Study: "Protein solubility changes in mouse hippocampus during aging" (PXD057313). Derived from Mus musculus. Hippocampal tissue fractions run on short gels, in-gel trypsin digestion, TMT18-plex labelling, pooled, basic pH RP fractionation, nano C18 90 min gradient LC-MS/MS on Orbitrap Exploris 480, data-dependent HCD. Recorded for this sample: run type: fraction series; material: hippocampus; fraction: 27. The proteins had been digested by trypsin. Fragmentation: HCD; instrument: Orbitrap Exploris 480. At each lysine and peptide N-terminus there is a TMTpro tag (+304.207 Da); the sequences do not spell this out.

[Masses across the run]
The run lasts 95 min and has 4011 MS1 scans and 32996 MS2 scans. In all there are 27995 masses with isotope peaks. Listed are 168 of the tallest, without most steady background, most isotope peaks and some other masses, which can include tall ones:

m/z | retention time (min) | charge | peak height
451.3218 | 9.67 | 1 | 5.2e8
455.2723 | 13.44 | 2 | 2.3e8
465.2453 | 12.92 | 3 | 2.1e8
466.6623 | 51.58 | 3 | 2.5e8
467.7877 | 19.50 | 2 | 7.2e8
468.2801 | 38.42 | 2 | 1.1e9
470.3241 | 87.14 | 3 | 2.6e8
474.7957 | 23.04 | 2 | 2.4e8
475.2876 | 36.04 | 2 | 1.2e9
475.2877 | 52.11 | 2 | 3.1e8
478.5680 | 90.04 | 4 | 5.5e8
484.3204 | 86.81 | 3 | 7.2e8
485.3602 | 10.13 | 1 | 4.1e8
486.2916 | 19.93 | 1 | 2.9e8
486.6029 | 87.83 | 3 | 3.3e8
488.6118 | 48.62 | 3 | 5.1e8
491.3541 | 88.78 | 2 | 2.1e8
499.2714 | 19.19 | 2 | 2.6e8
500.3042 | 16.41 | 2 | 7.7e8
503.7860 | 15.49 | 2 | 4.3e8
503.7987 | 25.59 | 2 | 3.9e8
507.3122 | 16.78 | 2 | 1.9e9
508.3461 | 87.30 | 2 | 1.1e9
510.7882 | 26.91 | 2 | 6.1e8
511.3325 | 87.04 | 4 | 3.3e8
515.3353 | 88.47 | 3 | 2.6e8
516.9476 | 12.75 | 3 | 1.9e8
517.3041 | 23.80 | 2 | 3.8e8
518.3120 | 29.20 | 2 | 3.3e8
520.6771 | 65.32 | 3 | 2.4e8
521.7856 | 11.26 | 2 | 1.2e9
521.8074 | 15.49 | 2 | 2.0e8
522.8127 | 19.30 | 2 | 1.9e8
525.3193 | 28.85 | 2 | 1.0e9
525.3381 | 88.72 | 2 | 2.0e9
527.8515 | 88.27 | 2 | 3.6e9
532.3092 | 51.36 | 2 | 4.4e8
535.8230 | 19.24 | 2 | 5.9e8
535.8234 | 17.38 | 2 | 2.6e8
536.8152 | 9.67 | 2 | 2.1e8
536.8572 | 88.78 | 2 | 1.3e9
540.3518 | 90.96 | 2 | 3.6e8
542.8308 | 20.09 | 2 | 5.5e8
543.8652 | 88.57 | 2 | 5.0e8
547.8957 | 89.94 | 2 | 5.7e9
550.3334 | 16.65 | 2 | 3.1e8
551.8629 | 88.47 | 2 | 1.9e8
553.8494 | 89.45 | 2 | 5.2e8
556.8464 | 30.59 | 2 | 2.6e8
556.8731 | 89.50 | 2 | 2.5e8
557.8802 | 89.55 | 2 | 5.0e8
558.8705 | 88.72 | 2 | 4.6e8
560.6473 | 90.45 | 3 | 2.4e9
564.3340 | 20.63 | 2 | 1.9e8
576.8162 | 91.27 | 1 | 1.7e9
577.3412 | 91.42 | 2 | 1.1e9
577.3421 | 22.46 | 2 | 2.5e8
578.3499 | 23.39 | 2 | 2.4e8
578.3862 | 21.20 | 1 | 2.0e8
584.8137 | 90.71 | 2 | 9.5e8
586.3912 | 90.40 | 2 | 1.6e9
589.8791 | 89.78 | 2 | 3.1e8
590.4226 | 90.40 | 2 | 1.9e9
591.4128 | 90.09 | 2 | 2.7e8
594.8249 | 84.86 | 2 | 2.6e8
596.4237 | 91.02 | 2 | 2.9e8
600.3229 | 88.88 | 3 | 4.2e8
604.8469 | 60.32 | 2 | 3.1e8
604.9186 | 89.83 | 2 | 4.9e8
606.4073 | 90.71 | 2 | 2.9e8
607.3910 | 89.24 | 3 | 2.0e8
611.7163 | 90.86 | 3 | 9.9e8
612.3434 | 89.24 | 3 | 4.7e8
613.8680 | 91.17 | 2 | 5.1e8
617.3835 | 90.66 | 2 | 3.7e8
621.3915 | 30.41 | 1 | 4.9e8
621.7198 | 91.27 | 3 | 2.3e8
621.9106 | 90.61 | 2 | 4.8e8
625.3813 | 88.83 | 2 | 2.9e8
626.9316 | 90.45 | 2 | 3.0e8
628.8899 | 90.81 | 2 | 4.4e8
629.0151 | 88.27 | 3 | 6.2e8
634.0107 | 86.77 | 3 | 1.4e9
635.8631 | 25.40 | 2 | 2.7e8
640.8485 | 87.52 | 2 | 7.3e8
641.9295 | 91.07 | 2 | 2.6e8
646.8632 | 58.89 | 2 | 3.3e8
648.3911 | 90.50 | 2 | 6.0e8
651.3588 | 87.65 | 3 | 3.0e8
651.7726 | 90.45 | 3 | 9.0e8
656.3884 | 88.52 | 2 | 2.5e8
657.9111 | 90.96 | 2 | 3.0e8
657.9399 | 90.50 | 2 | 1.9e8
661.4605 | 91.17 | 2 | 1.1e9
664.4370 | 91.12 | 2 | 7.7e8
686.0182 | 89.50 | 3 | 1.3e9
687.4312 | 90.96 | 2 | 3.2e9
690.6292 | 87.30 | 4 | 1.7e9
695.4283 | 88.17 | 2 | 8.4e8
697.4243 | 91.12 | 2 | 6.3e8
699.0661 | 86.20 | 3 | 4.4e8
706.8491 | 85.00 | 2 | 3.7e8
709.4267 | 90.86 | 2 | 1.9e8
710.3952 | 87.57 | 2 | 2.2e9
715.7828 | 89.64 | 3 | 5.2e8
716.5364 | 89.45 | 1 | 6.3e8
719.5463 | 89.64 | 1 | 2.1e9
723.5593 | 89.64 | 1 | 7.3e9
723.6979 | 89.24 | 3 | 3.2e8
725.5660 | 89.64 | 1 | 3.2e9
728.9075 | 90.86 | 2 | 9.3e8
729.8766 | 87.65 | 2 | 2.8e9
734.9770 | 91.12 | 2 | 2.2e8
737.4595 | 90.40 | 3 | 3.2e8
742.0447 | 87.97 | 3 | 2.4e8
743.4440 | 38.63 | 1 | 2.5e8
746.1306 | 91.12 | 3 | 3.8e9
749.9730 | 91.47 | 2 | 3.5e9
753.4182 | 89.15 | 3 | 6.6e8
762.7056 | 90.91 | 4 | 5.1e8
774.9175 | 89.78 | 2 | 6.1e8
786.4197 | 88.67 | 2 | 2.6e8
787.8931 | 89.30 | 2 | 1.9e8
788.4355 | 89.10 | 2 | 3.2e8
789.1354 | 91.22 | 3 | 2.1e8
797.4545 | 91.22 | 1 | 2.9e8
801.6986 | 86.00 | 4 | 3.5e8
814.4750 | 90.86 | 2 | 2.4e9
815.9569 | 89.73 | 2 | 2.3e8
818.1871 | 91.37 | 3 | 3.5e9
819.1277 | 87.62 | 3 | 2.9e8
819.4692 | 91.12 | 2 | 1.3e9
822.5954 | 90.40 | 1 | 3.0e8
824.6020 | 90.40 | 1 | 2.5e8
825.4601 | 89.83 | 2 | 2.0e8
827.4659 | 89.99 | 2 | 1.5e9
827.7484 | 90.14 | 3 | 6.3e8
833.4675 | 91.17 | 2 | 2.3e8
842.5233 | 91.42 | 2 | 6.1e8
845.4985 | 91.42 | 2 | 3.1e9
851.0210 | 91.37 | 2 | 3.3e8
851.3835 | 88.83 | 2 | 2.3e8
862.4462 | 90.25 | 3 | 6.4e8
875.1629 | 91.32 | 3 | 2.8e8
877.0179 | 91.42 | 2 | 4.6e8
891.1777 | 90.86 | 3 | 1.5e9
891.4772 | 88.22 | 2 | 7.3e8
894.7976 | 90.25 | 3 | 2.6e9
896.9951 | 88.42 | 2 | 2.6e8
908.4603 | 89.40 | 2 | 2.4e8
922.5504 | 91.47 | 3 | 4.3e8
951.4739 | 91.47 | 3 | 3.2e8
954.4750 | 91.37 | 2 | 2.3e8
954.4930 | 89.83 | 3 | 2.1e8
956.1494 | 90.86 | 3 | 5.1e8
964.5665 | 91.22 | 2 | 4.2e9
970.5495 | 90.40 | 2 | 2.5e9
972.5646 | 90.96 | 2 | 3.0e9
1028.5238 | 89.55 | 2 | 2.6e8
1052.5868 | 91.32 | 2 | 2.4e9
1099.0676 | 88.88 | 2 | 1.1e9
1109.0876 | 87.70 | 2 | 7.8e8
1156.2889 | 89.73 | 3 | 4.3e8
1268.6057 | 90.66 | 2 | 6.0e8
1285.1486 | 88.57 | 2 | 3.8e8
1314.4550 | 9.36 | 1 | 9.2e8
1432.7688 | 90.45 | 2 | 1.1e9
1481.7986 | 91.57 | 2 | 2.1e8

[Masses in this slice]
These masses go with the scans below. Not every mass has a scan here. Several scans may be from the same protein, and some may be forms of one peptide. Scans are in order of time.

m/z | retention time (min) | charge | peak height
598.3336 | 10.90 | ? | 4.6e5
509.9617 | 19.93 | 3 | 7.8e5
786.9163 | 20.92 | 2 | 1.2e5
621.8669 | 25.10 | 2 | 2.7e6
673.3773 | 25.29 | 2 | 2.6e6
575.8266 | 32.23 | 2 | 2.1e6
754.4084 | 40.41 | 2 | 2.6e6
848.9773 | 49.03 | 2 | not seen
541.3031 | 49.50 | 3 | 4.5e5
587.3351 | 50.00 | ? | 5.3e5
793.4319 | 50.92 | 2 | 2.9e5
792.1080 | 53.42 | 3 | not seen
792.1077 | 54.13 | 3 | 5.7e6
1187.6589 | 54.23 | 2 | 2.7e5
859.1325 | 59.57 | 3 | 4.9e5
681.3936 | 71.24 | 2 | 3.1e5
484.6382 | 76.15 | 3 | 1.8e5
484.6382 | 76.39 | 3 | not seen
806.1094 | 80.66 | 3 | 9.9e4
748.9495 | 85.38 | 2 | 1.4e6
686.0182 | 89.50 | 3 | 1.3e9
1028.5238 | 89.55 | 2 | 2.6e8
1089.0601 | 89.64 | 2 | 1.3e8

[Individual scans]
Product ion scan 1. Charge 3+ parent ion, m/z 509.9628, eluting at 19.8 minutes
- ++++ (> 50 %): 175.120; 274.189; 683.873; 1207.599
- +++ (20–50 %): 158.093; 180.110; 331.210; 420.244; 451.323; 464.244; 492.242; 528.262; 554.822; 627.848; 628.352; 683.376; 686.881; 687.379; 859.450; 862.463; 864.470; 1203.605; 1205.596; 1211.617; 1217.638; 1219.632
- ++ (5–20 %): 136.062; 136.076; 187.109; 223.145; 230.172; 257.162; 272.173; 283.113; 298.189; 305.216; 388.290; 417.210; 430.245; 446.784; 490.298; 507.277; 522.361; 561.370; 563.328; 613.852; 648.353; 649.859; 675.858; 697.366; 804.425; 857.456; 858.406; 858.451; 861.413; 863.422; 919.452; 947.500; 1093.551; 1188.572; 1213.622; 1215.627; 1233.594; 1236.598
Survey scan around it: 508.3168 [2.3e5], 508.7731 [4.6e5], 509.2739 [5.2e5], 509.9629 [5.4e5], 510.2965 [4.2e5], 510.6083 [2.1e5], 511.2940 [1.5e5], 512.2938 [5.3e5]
Top candidate: DSEGKEVR
Assignment confidence: very strong
Peaks accounted for:
158.09 y1-NH3
175.12 y1
257.16 y2-NH3
274.19 y2
298.19 y5+++
305.22 tag ion
420.24 b1
446.78 y5++
507.28 b2
554.82 y7++
563.33 b5++
627.85 b6++
628.35 b6++ M+1

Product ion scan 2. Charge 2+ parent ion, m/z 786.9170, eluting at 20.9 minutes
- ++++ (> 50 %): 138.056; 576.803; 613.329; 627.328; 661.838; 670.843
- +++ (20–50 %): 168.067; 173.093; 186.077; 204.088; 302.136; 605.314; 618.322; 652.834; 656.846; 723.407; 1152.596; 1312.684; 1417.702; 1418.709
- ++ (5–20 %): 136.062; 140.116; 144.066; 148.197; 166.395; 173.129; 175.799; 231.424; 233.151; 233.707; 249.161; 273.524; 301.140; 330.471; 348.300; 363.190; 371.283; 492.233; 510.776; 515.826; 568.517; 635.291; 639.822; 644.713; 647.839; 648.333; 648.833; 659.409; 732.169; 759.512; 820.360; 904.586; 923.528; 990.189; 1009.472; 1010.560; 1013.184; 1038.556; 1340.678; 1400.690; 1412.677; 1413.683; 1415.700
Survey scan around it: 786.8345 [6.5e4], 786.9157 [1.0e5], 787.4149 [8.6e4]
Top candidate: RGSATSSSNTSLT
Assignment confidence: strong
Peaks accounted for:
233.15 y2
510.78 b8-H2O++
576.80 b9++
618.32 b10-H2O++
627.33 b10++
661.84 b11-H2O++
670.84 b11++
1010.56 a8
1038.56 b8
1152.60 b9
1312.68 a11
1340.68 b11

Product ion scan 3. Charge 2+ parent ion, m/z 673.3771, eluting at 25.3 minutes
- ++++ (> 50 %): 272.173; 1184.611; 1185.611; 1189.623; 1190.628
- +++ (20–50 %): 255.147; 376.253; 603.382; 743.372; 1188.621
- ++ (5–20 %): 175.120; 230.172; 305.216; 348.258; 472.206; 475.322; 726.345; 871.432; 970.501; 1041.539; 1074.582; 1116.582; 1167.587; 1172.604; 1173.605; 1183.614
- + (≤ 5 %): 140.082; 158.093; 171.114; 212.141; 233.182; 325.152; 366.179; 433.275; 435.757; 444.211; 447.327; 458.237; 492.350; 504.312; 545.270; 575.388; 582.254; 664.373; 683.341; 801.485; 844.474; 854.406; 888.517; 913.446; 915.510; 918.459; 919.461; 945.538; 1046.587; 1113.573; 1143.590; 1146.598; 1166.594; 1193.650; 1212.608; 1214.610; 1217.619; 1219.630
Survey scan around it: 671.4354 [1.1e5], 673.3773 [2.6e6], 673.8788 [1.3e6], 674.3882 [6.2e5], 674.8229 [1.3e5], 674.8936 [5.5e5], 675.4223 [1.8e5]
Top candidate: AVQPTSGEPR
Assignment confidence: very strong
Peaks accounted for:
158.09 y1-NH3
175.12 y1
255.15 y2-NH3
272.17 y2
305.22 tag ion
348.26 a1
376.25 b1
447.33 a2
458.24 y4
472.21 int(PTSGE)
475.32 b2
545.27 y5
575.39 a3
603.38 b3
664.37 p-H2O++
726.35 y7-NH3
743.37 y7
801.49 b5
854.41 y8-NH3
871.43 y8
888.52 b6
945.54 b7
970.50 y9
1046.59 a8
1074.58 b8

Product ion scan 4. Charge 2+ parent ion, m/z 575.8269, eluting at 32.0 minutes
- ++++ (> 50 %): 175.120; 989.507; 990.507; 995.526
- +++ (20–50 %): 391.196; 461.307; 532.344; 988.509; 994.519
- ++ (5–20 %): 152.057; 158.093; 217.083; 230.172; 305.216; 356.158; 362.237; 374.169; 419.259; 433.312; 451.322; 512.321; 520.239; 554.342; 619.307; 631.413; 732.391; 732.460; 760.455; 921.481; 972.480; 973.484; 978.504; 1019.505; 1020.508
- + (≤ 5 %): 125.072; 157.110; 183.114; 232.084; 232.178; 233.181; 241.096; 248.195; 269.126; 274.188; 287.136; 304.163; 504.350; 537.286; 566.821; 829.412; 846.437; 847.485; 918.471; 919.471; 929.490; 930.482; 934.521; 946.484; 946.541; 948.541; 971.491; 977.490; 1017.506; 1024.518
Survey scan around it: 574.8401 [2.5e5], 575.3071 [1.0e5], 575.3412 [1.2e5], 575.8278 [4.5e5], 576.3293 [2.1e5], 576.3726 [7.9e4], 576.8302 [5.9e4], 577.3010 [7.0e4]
Top candidate: NLVESER
Assignment confidence: very strong
Peaks accounted for:
157.11 y1-H2O
158.09 y1-NH3
175.12 y1
287.14 y2-NH3
304.16 y2
305.22 tag ion
374.17 y3-NH3
391.20 y3
419.26 b1
504.35 a2
520.24 y4
532.34 b2
566.82 p-H2O++
619.31 y5
631.41 b3
732.39 y6
732.46 a4
760.46 b4
847.49 b5

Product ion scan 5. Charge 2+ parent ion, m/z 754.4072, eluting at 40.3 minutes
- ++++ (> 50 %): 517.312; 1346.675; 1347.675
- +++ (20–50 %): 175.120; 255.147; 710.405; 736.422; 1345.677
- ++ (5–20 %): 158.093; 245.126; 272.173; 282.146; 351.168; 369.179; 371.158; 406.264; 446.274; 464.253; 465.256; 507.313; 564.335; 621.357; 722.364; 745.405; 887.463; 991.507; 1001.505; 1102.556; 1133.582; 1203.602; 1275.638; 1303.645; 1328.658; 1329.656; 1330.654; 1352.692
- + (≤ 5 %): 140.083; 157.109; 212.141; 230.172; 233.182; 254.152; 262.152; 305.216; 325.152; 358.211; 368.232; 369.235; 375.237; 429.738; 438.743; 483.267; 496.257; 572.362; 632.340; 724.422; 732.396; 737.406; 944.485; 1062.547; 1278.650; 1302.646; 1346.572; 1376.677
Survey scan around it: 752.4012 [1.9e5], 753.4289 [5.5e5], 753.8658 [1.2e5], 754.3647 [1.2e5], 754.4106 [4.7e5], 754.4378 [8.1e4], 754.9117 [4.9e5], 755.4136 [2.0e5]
Top candidate: TTGGPGTDAALSR
Assignment confidence: very strong
Peaks accounted for:
157.11 y1-H2O
158.09 y1-NH3
175.12 y1
245.13 y2-NH3
262.15 y2
305.22 tag ion
358.21 y3-NH3
371.16 int(PGTD)
375.24 y3
406.26 b1
446.27 y4
507.31 b2
517.31 y5
564.34 b3
621.36 b4
632.34 y6
745.41 p-H2O++
887.46 y9
944.49 y10
991.51 b8
1001.51 y11
1062.55 b9
1102.56 y12
1133.58 b10

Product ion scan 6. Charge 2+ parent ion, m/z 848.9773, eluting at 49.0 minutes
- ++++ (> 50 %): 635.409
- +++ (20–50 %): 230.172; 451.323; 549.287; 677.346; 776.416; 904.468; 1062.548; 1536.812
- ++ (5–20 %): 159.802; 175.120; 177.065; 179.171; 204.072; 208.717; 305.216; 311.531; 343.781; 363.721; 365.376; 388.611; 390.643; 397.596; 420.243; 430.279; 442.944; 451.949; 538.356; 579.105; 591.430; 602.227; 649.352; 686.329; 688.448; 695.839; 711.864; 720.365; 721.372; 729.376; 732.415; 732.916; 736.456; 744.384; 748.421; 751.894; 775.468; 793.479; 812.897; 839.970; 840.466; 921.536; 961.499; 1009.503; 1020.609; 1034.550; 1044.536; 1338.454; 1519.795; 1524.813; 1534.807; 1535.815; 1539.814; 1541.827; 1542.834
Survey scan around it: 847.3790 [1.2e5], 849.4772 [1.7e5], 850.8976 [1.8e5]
Top candidate: DEQVQGTPSK
Assignment confidence: very strong
Peaks accounted for:
305.22 tag ion
420.24 b1
451.32 y1
538.36 y2
549.29 b2
635.41 y3
649.35 a3
677.35 b3
736.46 y4
748.42 a4
775.47 y5-H2O
776.42 b4
793.48 y5
839.97 p-H2O++
840.47 p-NH3++
904.47 b5
921.54 y6
961.50 b6
1020.61 y7
1034.55 a7
1044.54 b7-H2O
1062.55 b7

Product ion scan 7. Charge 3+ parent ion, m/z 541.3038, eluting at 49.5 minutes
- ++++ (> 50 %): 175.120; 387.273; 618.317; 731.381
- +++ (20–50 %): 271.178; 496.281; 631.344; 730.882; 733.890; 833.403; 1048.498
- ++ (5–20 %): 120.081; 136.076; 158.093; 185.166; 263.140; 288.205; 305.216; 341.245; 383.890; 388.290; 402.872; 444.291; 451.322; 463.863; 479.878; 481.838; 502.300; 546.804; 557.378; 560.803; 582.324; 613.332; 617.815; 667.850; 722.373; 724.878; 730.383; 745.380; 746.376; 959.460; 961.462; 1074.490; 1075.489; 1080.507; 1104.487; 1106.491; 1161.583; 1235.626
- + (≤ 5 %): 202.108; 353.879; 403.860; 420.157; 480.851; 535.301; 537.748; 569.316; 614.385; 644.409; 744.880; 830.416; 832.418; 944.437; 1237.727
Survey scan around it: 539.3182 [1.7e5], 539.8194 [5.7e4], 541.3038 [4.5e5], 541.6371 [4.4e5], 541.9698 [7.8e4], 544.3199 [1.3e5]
Top candidate: RLSQSDEDVIR
Assignment confidence: very strong
Peaks accounted for:
158.09 y1-NH3
175.12 y1
271.18 y2-NH3
288.21 y2
305.22 tag ion
387.27 y3
496.28 b6++
502.30 y4
535.30 p-H2O+++
557.38 b2-NH3
560.80 b7++
613.33 y5-H2O
618.32 b8++
631.34 y5
644.41 b3-NH3
667.85 b9++
746.38 y6
833.40 y7
944.44 y8-NH3
961.46 y8
1048.50 y9
1161.58 y10
1235.63 b8

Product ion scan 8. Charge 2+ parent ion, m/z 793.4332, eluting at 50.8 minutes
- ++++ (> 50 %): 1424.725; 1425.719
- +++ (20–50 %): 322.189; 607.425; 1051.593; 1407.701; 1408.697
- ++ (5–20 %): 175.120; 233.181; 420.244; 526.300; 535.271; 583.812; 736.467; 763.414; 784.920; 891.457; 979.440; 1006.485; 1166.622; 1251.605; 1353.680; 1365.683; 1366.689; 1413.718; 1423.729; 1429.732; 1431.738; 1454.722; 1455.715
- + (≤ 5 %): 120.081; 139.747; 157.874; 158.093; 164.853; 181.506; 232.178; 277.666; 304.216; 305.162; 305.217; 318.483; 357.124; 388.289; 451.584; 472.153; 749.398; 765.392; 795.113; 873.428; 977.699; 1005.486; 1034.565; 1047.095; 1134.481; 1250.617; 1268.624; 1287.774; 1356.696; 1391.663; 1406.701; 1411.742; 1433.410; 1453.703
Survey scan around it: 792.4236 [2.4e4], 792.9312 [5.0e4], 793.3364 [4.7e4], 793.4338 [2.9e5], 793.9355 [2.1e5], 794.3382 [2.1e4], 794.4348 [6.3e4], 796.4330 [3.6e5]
Top candidate: DDWEEKR
Assignment confidence: very strong
Peaks accounted for:
158.09 y1-NH3
175.12 y1
305.22 tag ion
420.24 b1
526.30 y5++
535.27 b2
583.81 y6++
607.43 y2
736.47 y3
784.92 p-NH3++
979.44 b5
1034.57 y5-NH3
1051.59 y5
1166.62 y6
1411.74 b6

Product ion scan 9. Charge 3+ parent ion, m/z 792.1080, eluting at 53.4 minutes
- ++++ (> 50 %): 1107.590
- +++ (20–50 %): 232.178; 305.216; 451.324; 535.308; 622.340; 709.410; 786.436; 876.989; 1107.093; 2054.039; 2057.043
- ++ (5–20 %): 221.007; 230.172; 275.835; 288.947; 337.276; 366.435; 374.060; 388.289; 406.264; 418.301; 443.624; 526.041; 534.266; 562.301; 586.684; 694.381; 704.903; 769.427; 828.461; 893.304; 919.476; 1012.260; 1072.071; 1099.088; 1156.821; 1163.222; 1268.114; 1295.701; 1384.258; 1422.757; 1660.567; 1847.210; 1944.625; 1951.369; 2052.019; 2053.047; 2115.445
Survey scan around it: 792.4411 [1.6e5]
Top candidate: TESPAEGKEQEEK
Assignment confidence: very strong
Peaks accounted for:
305.22 tag ion
406.26 b1
451.32 y1
535.31 b2
622.34 b3
704.90 b8++
709.41 y3
769.43 b9++
786.44 p-NH3+++
828.46 y9++
876.99 y10++
919.48 b6

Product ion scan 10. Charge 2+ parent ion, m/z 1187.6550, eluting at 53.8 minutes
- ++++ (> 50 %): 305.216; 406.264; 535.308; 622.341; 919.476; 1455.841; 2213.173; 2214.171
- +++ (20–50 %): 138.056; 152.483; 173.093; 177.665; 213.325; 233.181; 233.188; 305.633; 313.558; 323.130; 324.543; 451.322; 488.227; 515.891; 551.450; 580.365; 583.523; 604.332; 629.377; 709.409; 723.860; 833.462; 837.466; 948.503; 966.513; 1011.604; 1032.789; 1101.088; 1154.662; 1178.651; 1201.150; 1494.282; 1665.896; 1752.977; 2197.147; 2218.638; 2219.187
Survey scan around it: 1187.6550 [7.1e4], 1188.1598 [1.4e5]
The same neutral mass as scan 9, in a different charge state and at about the same time. Shared peaks include that scan's b1, b2, b3, b6, y1 and y3.
Top candidate: TESPAEGKEQEEK
Assignment confidence: very strong
Peaks accounted for:
305.22 tag ion
406.26 b1
451.32 y1
535.31 b2
580.37 y2
604.33 b3-H2O
622.34 b3
709.41 y3
833.46 b10++
837.47 y4
919.48 b6
948.50 y5-H2O
966.51 y5
1178.65 p-H2O++
1455.84 y7
1665.90 b10
1752.98 y10

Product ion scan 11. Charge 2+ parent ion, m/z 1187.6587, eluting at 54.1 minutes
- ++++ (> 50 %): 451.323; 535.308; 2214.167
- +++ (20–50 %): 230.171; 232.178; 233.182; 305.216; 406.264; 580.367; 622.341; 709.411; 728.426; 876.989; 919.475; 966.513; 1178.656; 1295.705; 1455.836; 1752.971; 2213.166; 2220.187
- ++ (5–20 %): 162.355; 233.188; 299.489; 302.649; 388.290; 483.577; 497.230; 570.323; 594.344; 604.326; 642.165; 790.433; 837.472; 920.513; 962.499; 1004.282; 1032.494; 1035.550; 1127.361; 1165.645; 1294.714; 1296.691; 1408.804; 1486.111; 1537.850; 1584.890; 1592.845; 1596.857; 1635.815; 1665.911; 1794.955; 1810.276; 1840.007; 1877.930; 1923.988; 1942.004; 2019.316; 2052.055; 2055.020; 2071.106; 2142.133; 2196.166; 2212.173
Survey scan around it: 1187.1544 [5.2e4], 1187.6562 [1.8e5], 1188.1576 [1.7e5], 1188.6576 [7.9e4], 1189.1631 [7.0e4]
Same neutral mass as scan 9, in a different charge state. Shared peaks include scan 9's b1, b2, b3, b6, y1, y3 and y10++.
Top candidate: TESPAEGKEQEEK
Assignment confidence: very strong
Peaks accounted for:
305.22 tag ion
406.26 b1
451.32 y1
535.31 b2
580.37 y2
594.34 a3
604.33 b3-H2O
622.34 b3
709.41 y3
728.43 y7++
790.43 b5
837.47 y4
876.99 y10++
919.48 b6
920.51 y11++
962.50 b12++
966.51 y5
1178.66 p-H2O++
1408.80 b8
1455.84 y7
1537.85 b9
1584.89 y8
1665.91 b10
1752.97 y10
1794.96 b11
1840.01 y11
1923.99 b12

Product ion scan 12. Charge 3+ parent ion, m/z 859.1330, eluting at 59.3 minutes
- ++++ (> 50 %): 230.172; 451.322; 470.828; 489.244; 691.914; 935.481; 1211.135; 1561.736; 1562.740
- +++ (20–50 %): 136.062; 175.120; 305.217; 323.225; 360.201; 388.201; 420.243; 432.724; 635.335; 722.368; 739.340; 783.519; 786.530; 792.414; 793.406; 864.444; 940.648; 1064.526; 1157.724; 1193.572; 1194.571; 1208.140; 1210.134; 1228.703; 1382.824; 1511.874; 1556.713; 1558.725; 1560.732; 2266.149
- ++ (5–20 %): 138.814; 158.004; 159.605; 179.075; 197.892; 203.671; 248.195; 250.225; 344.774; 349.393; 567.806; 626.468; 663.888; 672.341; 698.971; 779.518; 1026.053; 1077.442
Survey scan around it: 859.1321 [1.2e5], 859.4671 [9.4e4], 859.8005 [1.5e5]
Top candidate: DSQSAAAEEPETDGKK
Assignment confidence: very strong
Peaks accounted for:
305.22 tag ion
420.24 b1
451.32 y1
470.83 y3++
635.34 b3
691.91 y7++
722.37 b4
793.41 b5
864.44 b6
935.48 b7
940.65 y3
1026.05 y14-H2O++
1064.53 b8
1193.57 b9
1194.57 b9 M+1
1382.82 y7
1511.87 y8

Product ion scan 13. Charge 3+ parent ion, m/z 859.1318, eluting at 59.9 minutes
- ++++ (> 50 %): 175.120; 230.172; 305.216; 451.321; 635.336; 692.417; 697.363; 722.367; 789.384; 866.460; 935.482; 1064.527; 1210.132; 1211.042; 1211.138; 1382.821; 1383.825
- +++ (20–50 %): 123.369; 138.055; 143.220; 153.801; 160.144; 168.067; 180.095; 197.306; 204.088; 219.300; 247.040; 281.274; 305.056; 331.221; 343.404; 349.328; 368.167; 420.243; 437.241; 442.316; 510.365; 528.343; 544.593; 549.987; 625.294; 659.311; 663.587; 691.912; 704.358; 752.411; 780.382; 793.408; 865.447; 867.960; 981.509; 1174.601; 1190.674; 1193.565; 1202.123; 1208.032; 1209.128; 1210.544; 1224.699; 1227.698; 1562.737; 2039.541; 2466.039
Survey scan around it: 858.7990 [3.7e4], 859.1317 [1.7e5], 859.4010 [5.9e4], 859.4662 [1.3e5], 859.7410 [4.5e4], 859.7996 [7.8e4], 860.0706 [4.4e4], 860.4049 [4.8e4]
Same precursor as scan 12. Shared peaks include that scan's b4, b5, b7, b8, b9, y1, y7 and y7++.
Top candidate: DSQSAAAEEPETDGKK
Assignment confidence: very strong
Peaks accounted for:
305.22 tag ion
420.24 b1
442.32 y2++
451.32 y1
528.34 y4++
635.34 b3
691.91 y7++
692.42 y7++ M+1
704.36 b4-H2O
722.37 b4
793.41 b5
935.48 b7
1064.53 b8
1193.57 b9
1382.82 y7
1383.83 y7 M+1

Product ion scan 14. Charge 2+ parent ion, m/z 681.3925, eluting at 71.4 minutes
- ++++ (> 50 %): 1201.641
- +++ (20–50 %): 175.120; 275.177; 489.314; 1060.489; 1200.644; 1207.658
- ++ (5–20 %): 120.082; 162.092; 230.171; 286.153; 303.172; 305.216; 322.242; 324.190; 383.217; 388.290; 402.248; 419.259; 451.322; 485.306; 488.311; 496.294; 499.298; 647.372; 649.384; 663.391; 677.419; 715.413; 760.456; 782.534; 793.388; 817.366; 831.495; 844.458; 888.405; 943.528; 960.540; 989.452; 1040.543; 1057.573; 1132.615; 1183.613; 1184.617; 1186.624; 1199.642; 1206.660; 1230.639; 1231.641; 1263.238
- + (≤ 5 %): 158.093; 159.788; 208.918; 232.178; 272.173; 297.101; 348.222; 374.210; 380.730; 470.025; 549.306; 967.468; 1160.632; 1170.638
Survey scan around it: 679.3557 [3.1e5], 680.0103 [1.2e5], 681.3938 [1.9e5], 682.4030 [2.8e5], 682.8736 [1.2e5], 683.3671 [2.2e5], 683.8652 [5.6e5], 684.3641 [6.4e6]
Top candidate: NVELAEVQR
Assignment confidence: very strong
Peaks accounted for:
158.09 y1-NH3
175.12 y1
286.15 y2-NH3
305.22 tag ion
402.25 y3
419.26 b1
647.37 b3
715.41 y6
760.46 b4
831.50 b5
844.46 y7
943.53 y8
960.54 b6
1170.64 b8-NH3

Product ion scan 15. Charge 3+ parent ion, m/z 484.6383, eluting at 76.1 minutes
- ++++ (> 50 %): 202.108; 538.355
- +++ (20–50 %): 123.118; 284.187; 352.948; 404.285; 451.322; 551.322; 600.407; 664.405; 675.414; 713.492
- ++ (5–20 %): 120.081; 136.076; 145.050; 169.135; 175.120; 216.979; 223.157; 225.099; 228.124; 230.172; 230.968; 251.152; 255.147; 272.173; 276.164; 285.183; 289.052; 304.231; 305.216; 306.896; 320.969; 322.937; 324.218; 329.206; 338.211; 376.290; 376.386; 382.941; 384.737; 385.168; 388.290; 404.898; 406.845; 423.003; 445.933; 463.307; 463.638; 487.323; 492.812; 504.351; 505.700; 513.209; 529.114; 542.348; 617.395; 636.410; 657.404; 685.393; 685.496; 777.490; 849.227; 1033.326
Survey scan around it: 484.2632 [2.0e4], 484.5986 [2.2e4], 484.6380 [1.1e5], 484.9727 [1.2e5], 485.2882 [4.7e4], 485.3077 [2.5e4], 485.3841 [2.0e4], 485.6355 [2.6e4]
Top candidate: VM(+15.99)LLHSK
Assignment confidence: very strong
Peaks accounted for:
305.22 tag ion
329.21 y3-H2O++
338.21 y3++
376.29 a1
404.29 b1
451.32 y1
463.31 p-CH4SO+++
463.64 p-CH4SO+++ M+1
487.32 b2-CH4SO
538.36 y2
551.32 b2
600.41 b3-CH4SO
636.41 a3
657.40 y3-H2O
664.41 b3
675.41 y3
713.49 b4-CH4SO
777.49 b4

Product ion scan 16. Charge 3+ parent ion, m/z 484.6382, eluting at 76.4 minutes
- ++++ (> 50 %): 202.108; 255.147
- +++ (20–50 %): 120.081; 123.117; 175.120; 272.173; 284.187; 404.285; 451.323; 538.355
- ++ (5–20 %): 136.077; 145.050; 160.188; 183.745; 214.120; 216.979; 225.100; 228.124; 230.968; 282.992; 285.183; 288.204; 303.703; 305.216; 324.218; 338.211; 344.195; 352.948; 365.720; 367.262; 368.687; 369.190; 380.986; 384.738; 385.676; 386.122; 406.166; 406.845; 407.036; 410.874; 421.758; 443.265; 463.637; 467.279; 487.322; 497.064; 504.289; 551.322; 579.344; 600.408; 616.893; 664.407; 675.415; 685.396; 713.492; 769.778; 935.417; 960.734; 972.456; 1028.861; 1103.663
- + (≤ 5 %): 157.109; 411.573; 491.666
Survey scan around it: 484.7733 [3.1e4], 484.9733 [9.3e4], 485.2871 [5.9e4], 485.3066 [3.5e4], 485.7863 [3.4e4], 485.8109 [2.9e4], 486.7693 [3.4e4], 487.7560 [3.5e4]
The same precursor as scan 15 and at about the same time. Recurring here: scan 15's b1, b2, b3, y1, y2, y3 and y3++.
Top candidate: VM(+15.99)LLHSK
Assignment confidence: strong
Peaks accounted for:
305.22 tag ion
338.21 y3++
404.29 b1
451.32 y1
487.32 b2-CH4SO
538.36 y2
551.32 b2
600.41 b3-CH4SO
664.41 b3
675.42 y3
713.49 b4-CH4SO

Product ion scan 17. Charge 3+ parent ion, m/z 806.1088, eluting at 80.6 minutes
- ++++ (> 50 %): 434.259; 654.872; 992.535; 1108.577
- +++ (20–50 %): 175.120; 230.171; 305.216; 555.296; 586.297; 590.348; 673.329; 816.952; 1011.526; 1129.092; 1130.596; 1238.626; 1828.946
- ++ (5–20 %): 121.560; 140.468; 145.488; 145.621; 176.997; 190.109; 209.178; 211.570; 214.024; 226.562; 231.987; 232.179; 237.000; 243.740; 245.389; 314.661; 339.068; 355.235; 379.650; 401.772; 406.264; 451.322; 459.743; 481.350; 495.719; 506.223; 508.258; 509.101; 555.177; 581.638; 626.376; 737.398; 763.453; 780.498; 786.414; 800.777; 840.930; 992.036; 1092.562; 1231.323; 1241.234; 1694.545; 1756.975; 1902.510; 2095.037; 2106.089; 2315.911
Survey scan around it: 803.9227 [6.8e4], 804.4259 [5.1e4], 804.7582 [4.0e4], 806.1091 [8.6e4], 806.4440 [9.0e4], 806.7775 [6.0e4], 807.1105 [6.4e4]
Top candidate: EPSKEEPPQLSGPEAGR
Assignment confidence: very strong
Peaks accounted for:
175.12 y1
305.22 tag ion
406.26 a1
434.26 b1
586.30 y6
590.35 b5++
654.87 b6++
673.33 y7
786.41 y8
992.04 y16++
1011.53 y10
1108.58 y11

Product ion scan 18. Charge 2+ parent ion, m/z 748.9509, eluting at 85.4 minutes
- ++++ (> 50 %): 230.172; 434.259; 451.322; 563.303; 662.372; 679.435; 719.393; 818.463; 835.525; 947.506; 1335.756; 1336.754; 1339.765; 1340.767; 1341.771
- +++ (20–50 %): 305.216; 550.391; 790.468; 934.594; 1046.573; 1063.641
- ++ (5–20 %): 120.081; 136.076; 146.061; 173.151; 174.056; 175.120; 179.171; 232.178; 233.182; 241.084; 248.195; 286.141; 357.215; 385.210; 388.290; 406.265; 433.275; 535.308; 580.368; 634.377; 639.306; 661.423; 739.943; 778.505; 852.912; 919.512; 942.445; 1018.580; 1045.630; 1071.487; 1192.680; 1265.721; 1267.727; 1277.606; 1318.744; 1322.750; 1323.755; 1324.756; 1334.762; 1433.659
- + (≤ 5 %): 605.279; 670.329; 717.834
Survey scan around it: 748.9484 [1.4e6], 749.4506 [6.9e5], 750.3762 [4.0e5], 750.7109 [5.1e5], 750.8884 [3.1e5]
Top candidate: EEVGVEVK
Assignment confidence: very strong
Peaks accounted for:
286.14 int(EVG)
305.22 tag ion
385.21 int(EVGV)
406.27 a1
434.26 b1
451.32 y1
535.31 a2
550.39 y2
563.30 b2
634.38 a3
661.42 y3-H2O
662.37 b3
679.44 y3
719.39 b4
739.94 p-H2O++
778.51 y4
790.47 a5
818.46 b5
835.53 y5
919.51 a6
934.59 y6
947.51 b6
1018.58 a7
1045.63 y7-H2O
1046.57 b7
1063.64 y7

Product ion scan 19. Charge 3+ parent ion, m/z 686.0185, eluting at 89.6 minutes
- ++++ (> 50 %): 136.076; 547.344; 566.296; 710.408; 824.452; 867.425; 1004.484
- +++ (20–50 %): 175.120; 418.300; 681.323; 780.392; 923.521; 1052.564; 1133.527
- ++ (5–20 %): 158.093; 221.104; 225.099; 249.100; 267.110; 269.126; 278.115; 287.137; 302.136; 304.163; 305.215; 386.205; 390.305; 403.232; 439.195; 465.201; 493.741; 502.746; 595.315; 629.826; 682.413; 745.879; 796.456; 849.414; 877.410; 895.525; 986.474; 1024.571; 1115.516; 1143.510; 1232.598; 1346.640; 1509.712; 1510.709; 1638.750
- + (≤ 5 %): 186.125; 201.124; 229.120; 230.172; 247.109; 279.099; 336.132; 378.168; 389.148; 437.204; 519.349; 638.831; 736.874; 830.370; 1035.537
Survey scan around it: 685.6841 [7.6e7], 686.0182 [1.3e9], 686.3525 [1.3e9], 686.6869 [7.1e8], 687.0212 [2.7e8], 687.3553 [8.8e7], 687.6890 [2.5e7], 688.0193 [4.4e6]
Top candidate: IEYNVEHSVDYVER
Assignment confidence: very strong
Peaks accounted for:
136.08 Imm-Y
158.09 y1-NH3
175.12 y1
201.12 int(VE-CO)
225.10 int(HS)
229.12 int(VE)
249.10 int(EH-H2O)
267.11 int(EH)
278.12 int(YN)
279.10 int(DY)
287.14 y2-NH3
302.14 int(SVD)
304.16 y2
305.22 tag ion
378.17 int(VDY)
386.21 y3-NH3
390.31 a1
403.23 y3
418.30 b1
439.20 int(HSVD)
465.20 int(SVDY)
493.74 y8-H2O++
502.75 y8++
519.35 a2
547.34 b2
566.30 y4
595.32 b7++
629.83 b8-H2O++
638.83 b8++
681.32 y5
682.41 a3
710.41 b3
736.87 b10-H2O++
745.88 b10++
780.39 y6
796.46 a4
824.45 b4
849.41 y7-H2O
867.43 y7
895.53 a5
923.52 b5
986.47 y8-H2O
1004.48 y8
1024.57 a6
1035.54 b6-NH3
1052.56 b6
1115.52 y9-H2O
1133.53 y9
1232.60 y10
1346.64 y11
1509.71 y12
1510.71 y12 M+1
1638.75 y13

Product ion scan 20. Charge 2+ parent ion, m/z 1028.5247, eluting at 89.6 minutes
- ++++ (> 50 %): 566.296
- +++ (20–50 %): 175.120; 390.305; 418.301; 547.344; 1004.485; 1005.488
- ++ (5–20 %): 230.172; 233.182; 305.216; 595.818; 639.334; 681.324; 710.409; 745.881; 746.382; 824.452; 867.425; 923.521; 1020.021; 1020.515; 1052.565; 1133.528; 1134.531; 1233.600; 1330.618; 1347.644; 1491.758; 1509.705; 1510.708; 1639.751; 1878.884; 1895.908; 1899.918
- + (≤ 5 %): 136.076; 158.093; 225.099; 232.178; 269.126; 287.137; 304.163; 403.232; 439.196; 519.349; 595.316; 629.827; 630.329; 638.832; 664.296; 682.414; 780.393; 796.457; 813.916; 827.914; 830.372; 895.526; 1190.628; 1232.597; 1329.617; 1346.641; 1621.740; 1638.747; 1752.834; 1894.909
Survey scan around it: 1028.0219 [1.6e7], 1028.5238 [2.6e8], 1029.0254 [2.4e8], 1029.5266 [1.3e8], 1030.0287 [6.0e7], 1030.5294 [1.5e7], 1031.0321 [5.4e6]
The same neutral mass as scan 19, at another charge and at about the same time. The peaks in common include that scan's y6, y7, y8, y9, y10, y11, y12 and y13.
Top candidate: IEYNVEHSVDYVER
Assignment confidence: very strong
Peaks accounted for:
136.08 Imm-Y
158.09 y1-NH3
175.12 y1
225.10 int(HS)
287.14 y2-NH3
304.16 y2
305.22 tag ion
390.31 a1
403.23 y3
418.30 b1
439.20 int(HSVD)
519.35 a2
547.34 b2
566.30 y4
595.32 b7++
629.83 b8-H2O++
630.33 b8-H2O++ M+1
638.83 b8++
664.30 y5-NH3
681.32 y5
682.41 a3
710.41 b3
745.88 b10++
780.39 y6
796.46 a4
824.45 b4
867.43 y7
895.53 a5
923.52 b5
1004.49 y8
1005.49 y8 M+1
1020.02 p-NH3++
1020.52 p-NH3++ M+1
1052.57 b6
1133.53 y9
1232.60 y10
1329.62 y11-NH3
1346.64 y11
1509.71 y12
1638.75 y13

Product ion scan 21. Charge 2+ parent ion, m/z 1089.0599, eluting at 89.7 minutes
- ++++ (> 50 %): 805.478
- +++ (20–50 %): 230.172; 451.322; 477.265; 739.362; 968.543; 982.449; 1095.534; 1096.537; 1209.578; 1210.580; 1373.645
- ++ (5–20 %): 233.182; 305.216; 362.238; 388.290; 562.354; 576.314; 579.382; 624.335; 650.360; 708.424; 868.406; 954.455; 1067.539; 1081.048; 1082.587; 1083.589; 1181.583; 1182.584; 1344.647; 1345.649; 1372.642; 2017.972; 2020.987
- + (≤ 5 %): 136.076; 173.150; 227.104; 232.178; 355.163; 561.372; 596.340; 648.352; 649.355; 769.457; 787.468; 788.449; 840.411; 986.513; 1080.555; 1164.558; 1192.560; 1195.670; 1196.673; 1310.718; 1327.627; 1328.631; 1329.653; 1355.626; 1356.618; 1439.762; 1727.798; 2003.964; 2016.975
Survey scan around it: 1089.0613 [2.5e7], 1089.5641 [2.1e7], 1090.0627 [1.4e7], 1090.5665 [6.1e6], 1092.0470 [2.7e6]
Top candidate: GDFDENLNYPEQK
Assignment confidence: very strong
Peaks accounted for:
136.08 Imm-Y
227.10 int(PE)
305.22 tag ion
355.16 int(PEQ)
362.24 b1
451.32 y1
477.27 b2
561.37 y2-H2O
562.35 y2-NH3
579.38 y2
596.34 a3
624.34 b3
708.42 y3
739.36 b4
787.47 y4-H2O
788.45 y4-NH3
805.48 y4
840.41 a5
868.41 b5
954.46 a6
968.54 y5
982.45 b6
1067.54 a7
1080.56 p-NH3++
1082.59 y6
1083.59 y6 M+1
1095.53 b7
1096.54 b7 M+1
1181.58 a8
1182.58 a8 M+1
1192.56 b8-NH3
1195.67 y7
1196.67 y7 M+1
1209.58 b8
1210.58 b8 M+1
1344.65 a9
1345.65 a9 M+1
1355.63 b9-NH3
1356.62 b9-NH3 M+1
1372.64 b9

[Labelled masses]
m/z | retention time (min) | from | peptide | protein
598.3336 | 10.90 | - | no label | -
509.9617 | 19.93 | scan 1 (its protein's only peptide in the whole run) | DSEGKEVR | Ppip5k1 (or a close relative) (rests on one peptide)
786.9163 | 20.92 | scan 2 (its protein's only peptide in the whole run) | RGSATSSSNTSLT | Fsd1 (rests on one peptide)
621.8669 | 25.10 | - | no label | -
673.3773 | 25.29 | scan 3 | AVQPTSGEPR | Tln2
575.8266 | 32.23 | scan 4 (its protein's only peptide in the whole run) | NLVESER | Tenm3 (rests on one peptide)
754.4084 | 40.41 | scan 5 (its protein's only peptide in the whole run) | TTGGPGTDAALSR | Ddn (rests on one peptide)
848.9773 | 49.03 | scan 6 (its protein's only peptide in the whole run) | DEQVQGTPSK | Pcsk1 (rests on one peptide)
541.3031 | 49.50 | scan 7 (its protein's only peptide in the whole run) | RLSQSDEDVIR | Wdr26 (rests on one peptide)
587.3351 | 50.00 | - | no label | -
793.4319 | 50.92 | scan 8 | DDWEEKR | Matr3
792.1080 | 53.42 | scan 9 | TESPAEGKEQEEK | Matr3
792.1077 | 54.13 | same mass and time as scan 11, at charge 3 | TESPAEGKEQEEK | Matr3
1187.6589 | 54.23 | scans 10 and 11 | TESPAEGKEQEEK | Matr3
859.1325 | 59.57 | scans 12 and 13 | DSQSAAAEEPETDGKK | Prrc2a
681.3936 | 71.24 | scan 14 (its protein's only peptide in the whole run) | NVELAEVQR | Rsph3a (or a close relative) (rests on one peptide)
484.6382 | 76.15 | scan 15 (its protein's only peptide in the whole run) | VM(+15.99)LLHSK | Kcnn2 (or a close relative) (rests on one peptide)
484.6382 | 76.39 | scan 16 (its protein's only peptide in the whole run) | VM(+15.99)LLHSK | Kcnn2 (or a close relative) (rests on one peptide)
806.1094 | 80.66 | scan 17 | EPSKEEPPQLSGPEAGR | Prrc2a
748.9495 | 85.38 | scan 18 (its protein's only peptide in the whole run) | EEVGVEVK | Fbxo21 (rests on one peptide)
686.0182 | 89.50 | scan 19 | IEYNVEHSVDYVER | Stx1b
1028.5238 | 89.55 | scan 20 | IEYNVEHSVDYVER | Stx1b
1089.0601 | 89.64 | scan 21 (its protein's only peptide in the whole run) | GDFDENLNYPEQK | Vps29 (rests on one peptide)

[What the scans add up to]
- Scans 8, 9, 10 and 11: 2 peptides of Matrin-3 (Matr3, Q8K310). These scans cover residues 176-182 and 617-629 of its 846 residues.
- Scans 12, 13 and 17: 2 peptides of Protein PRRC2A (Prrc2a, Q7TSC1). These scans cover residues 360-375 and 887-903 of its 2158 residues.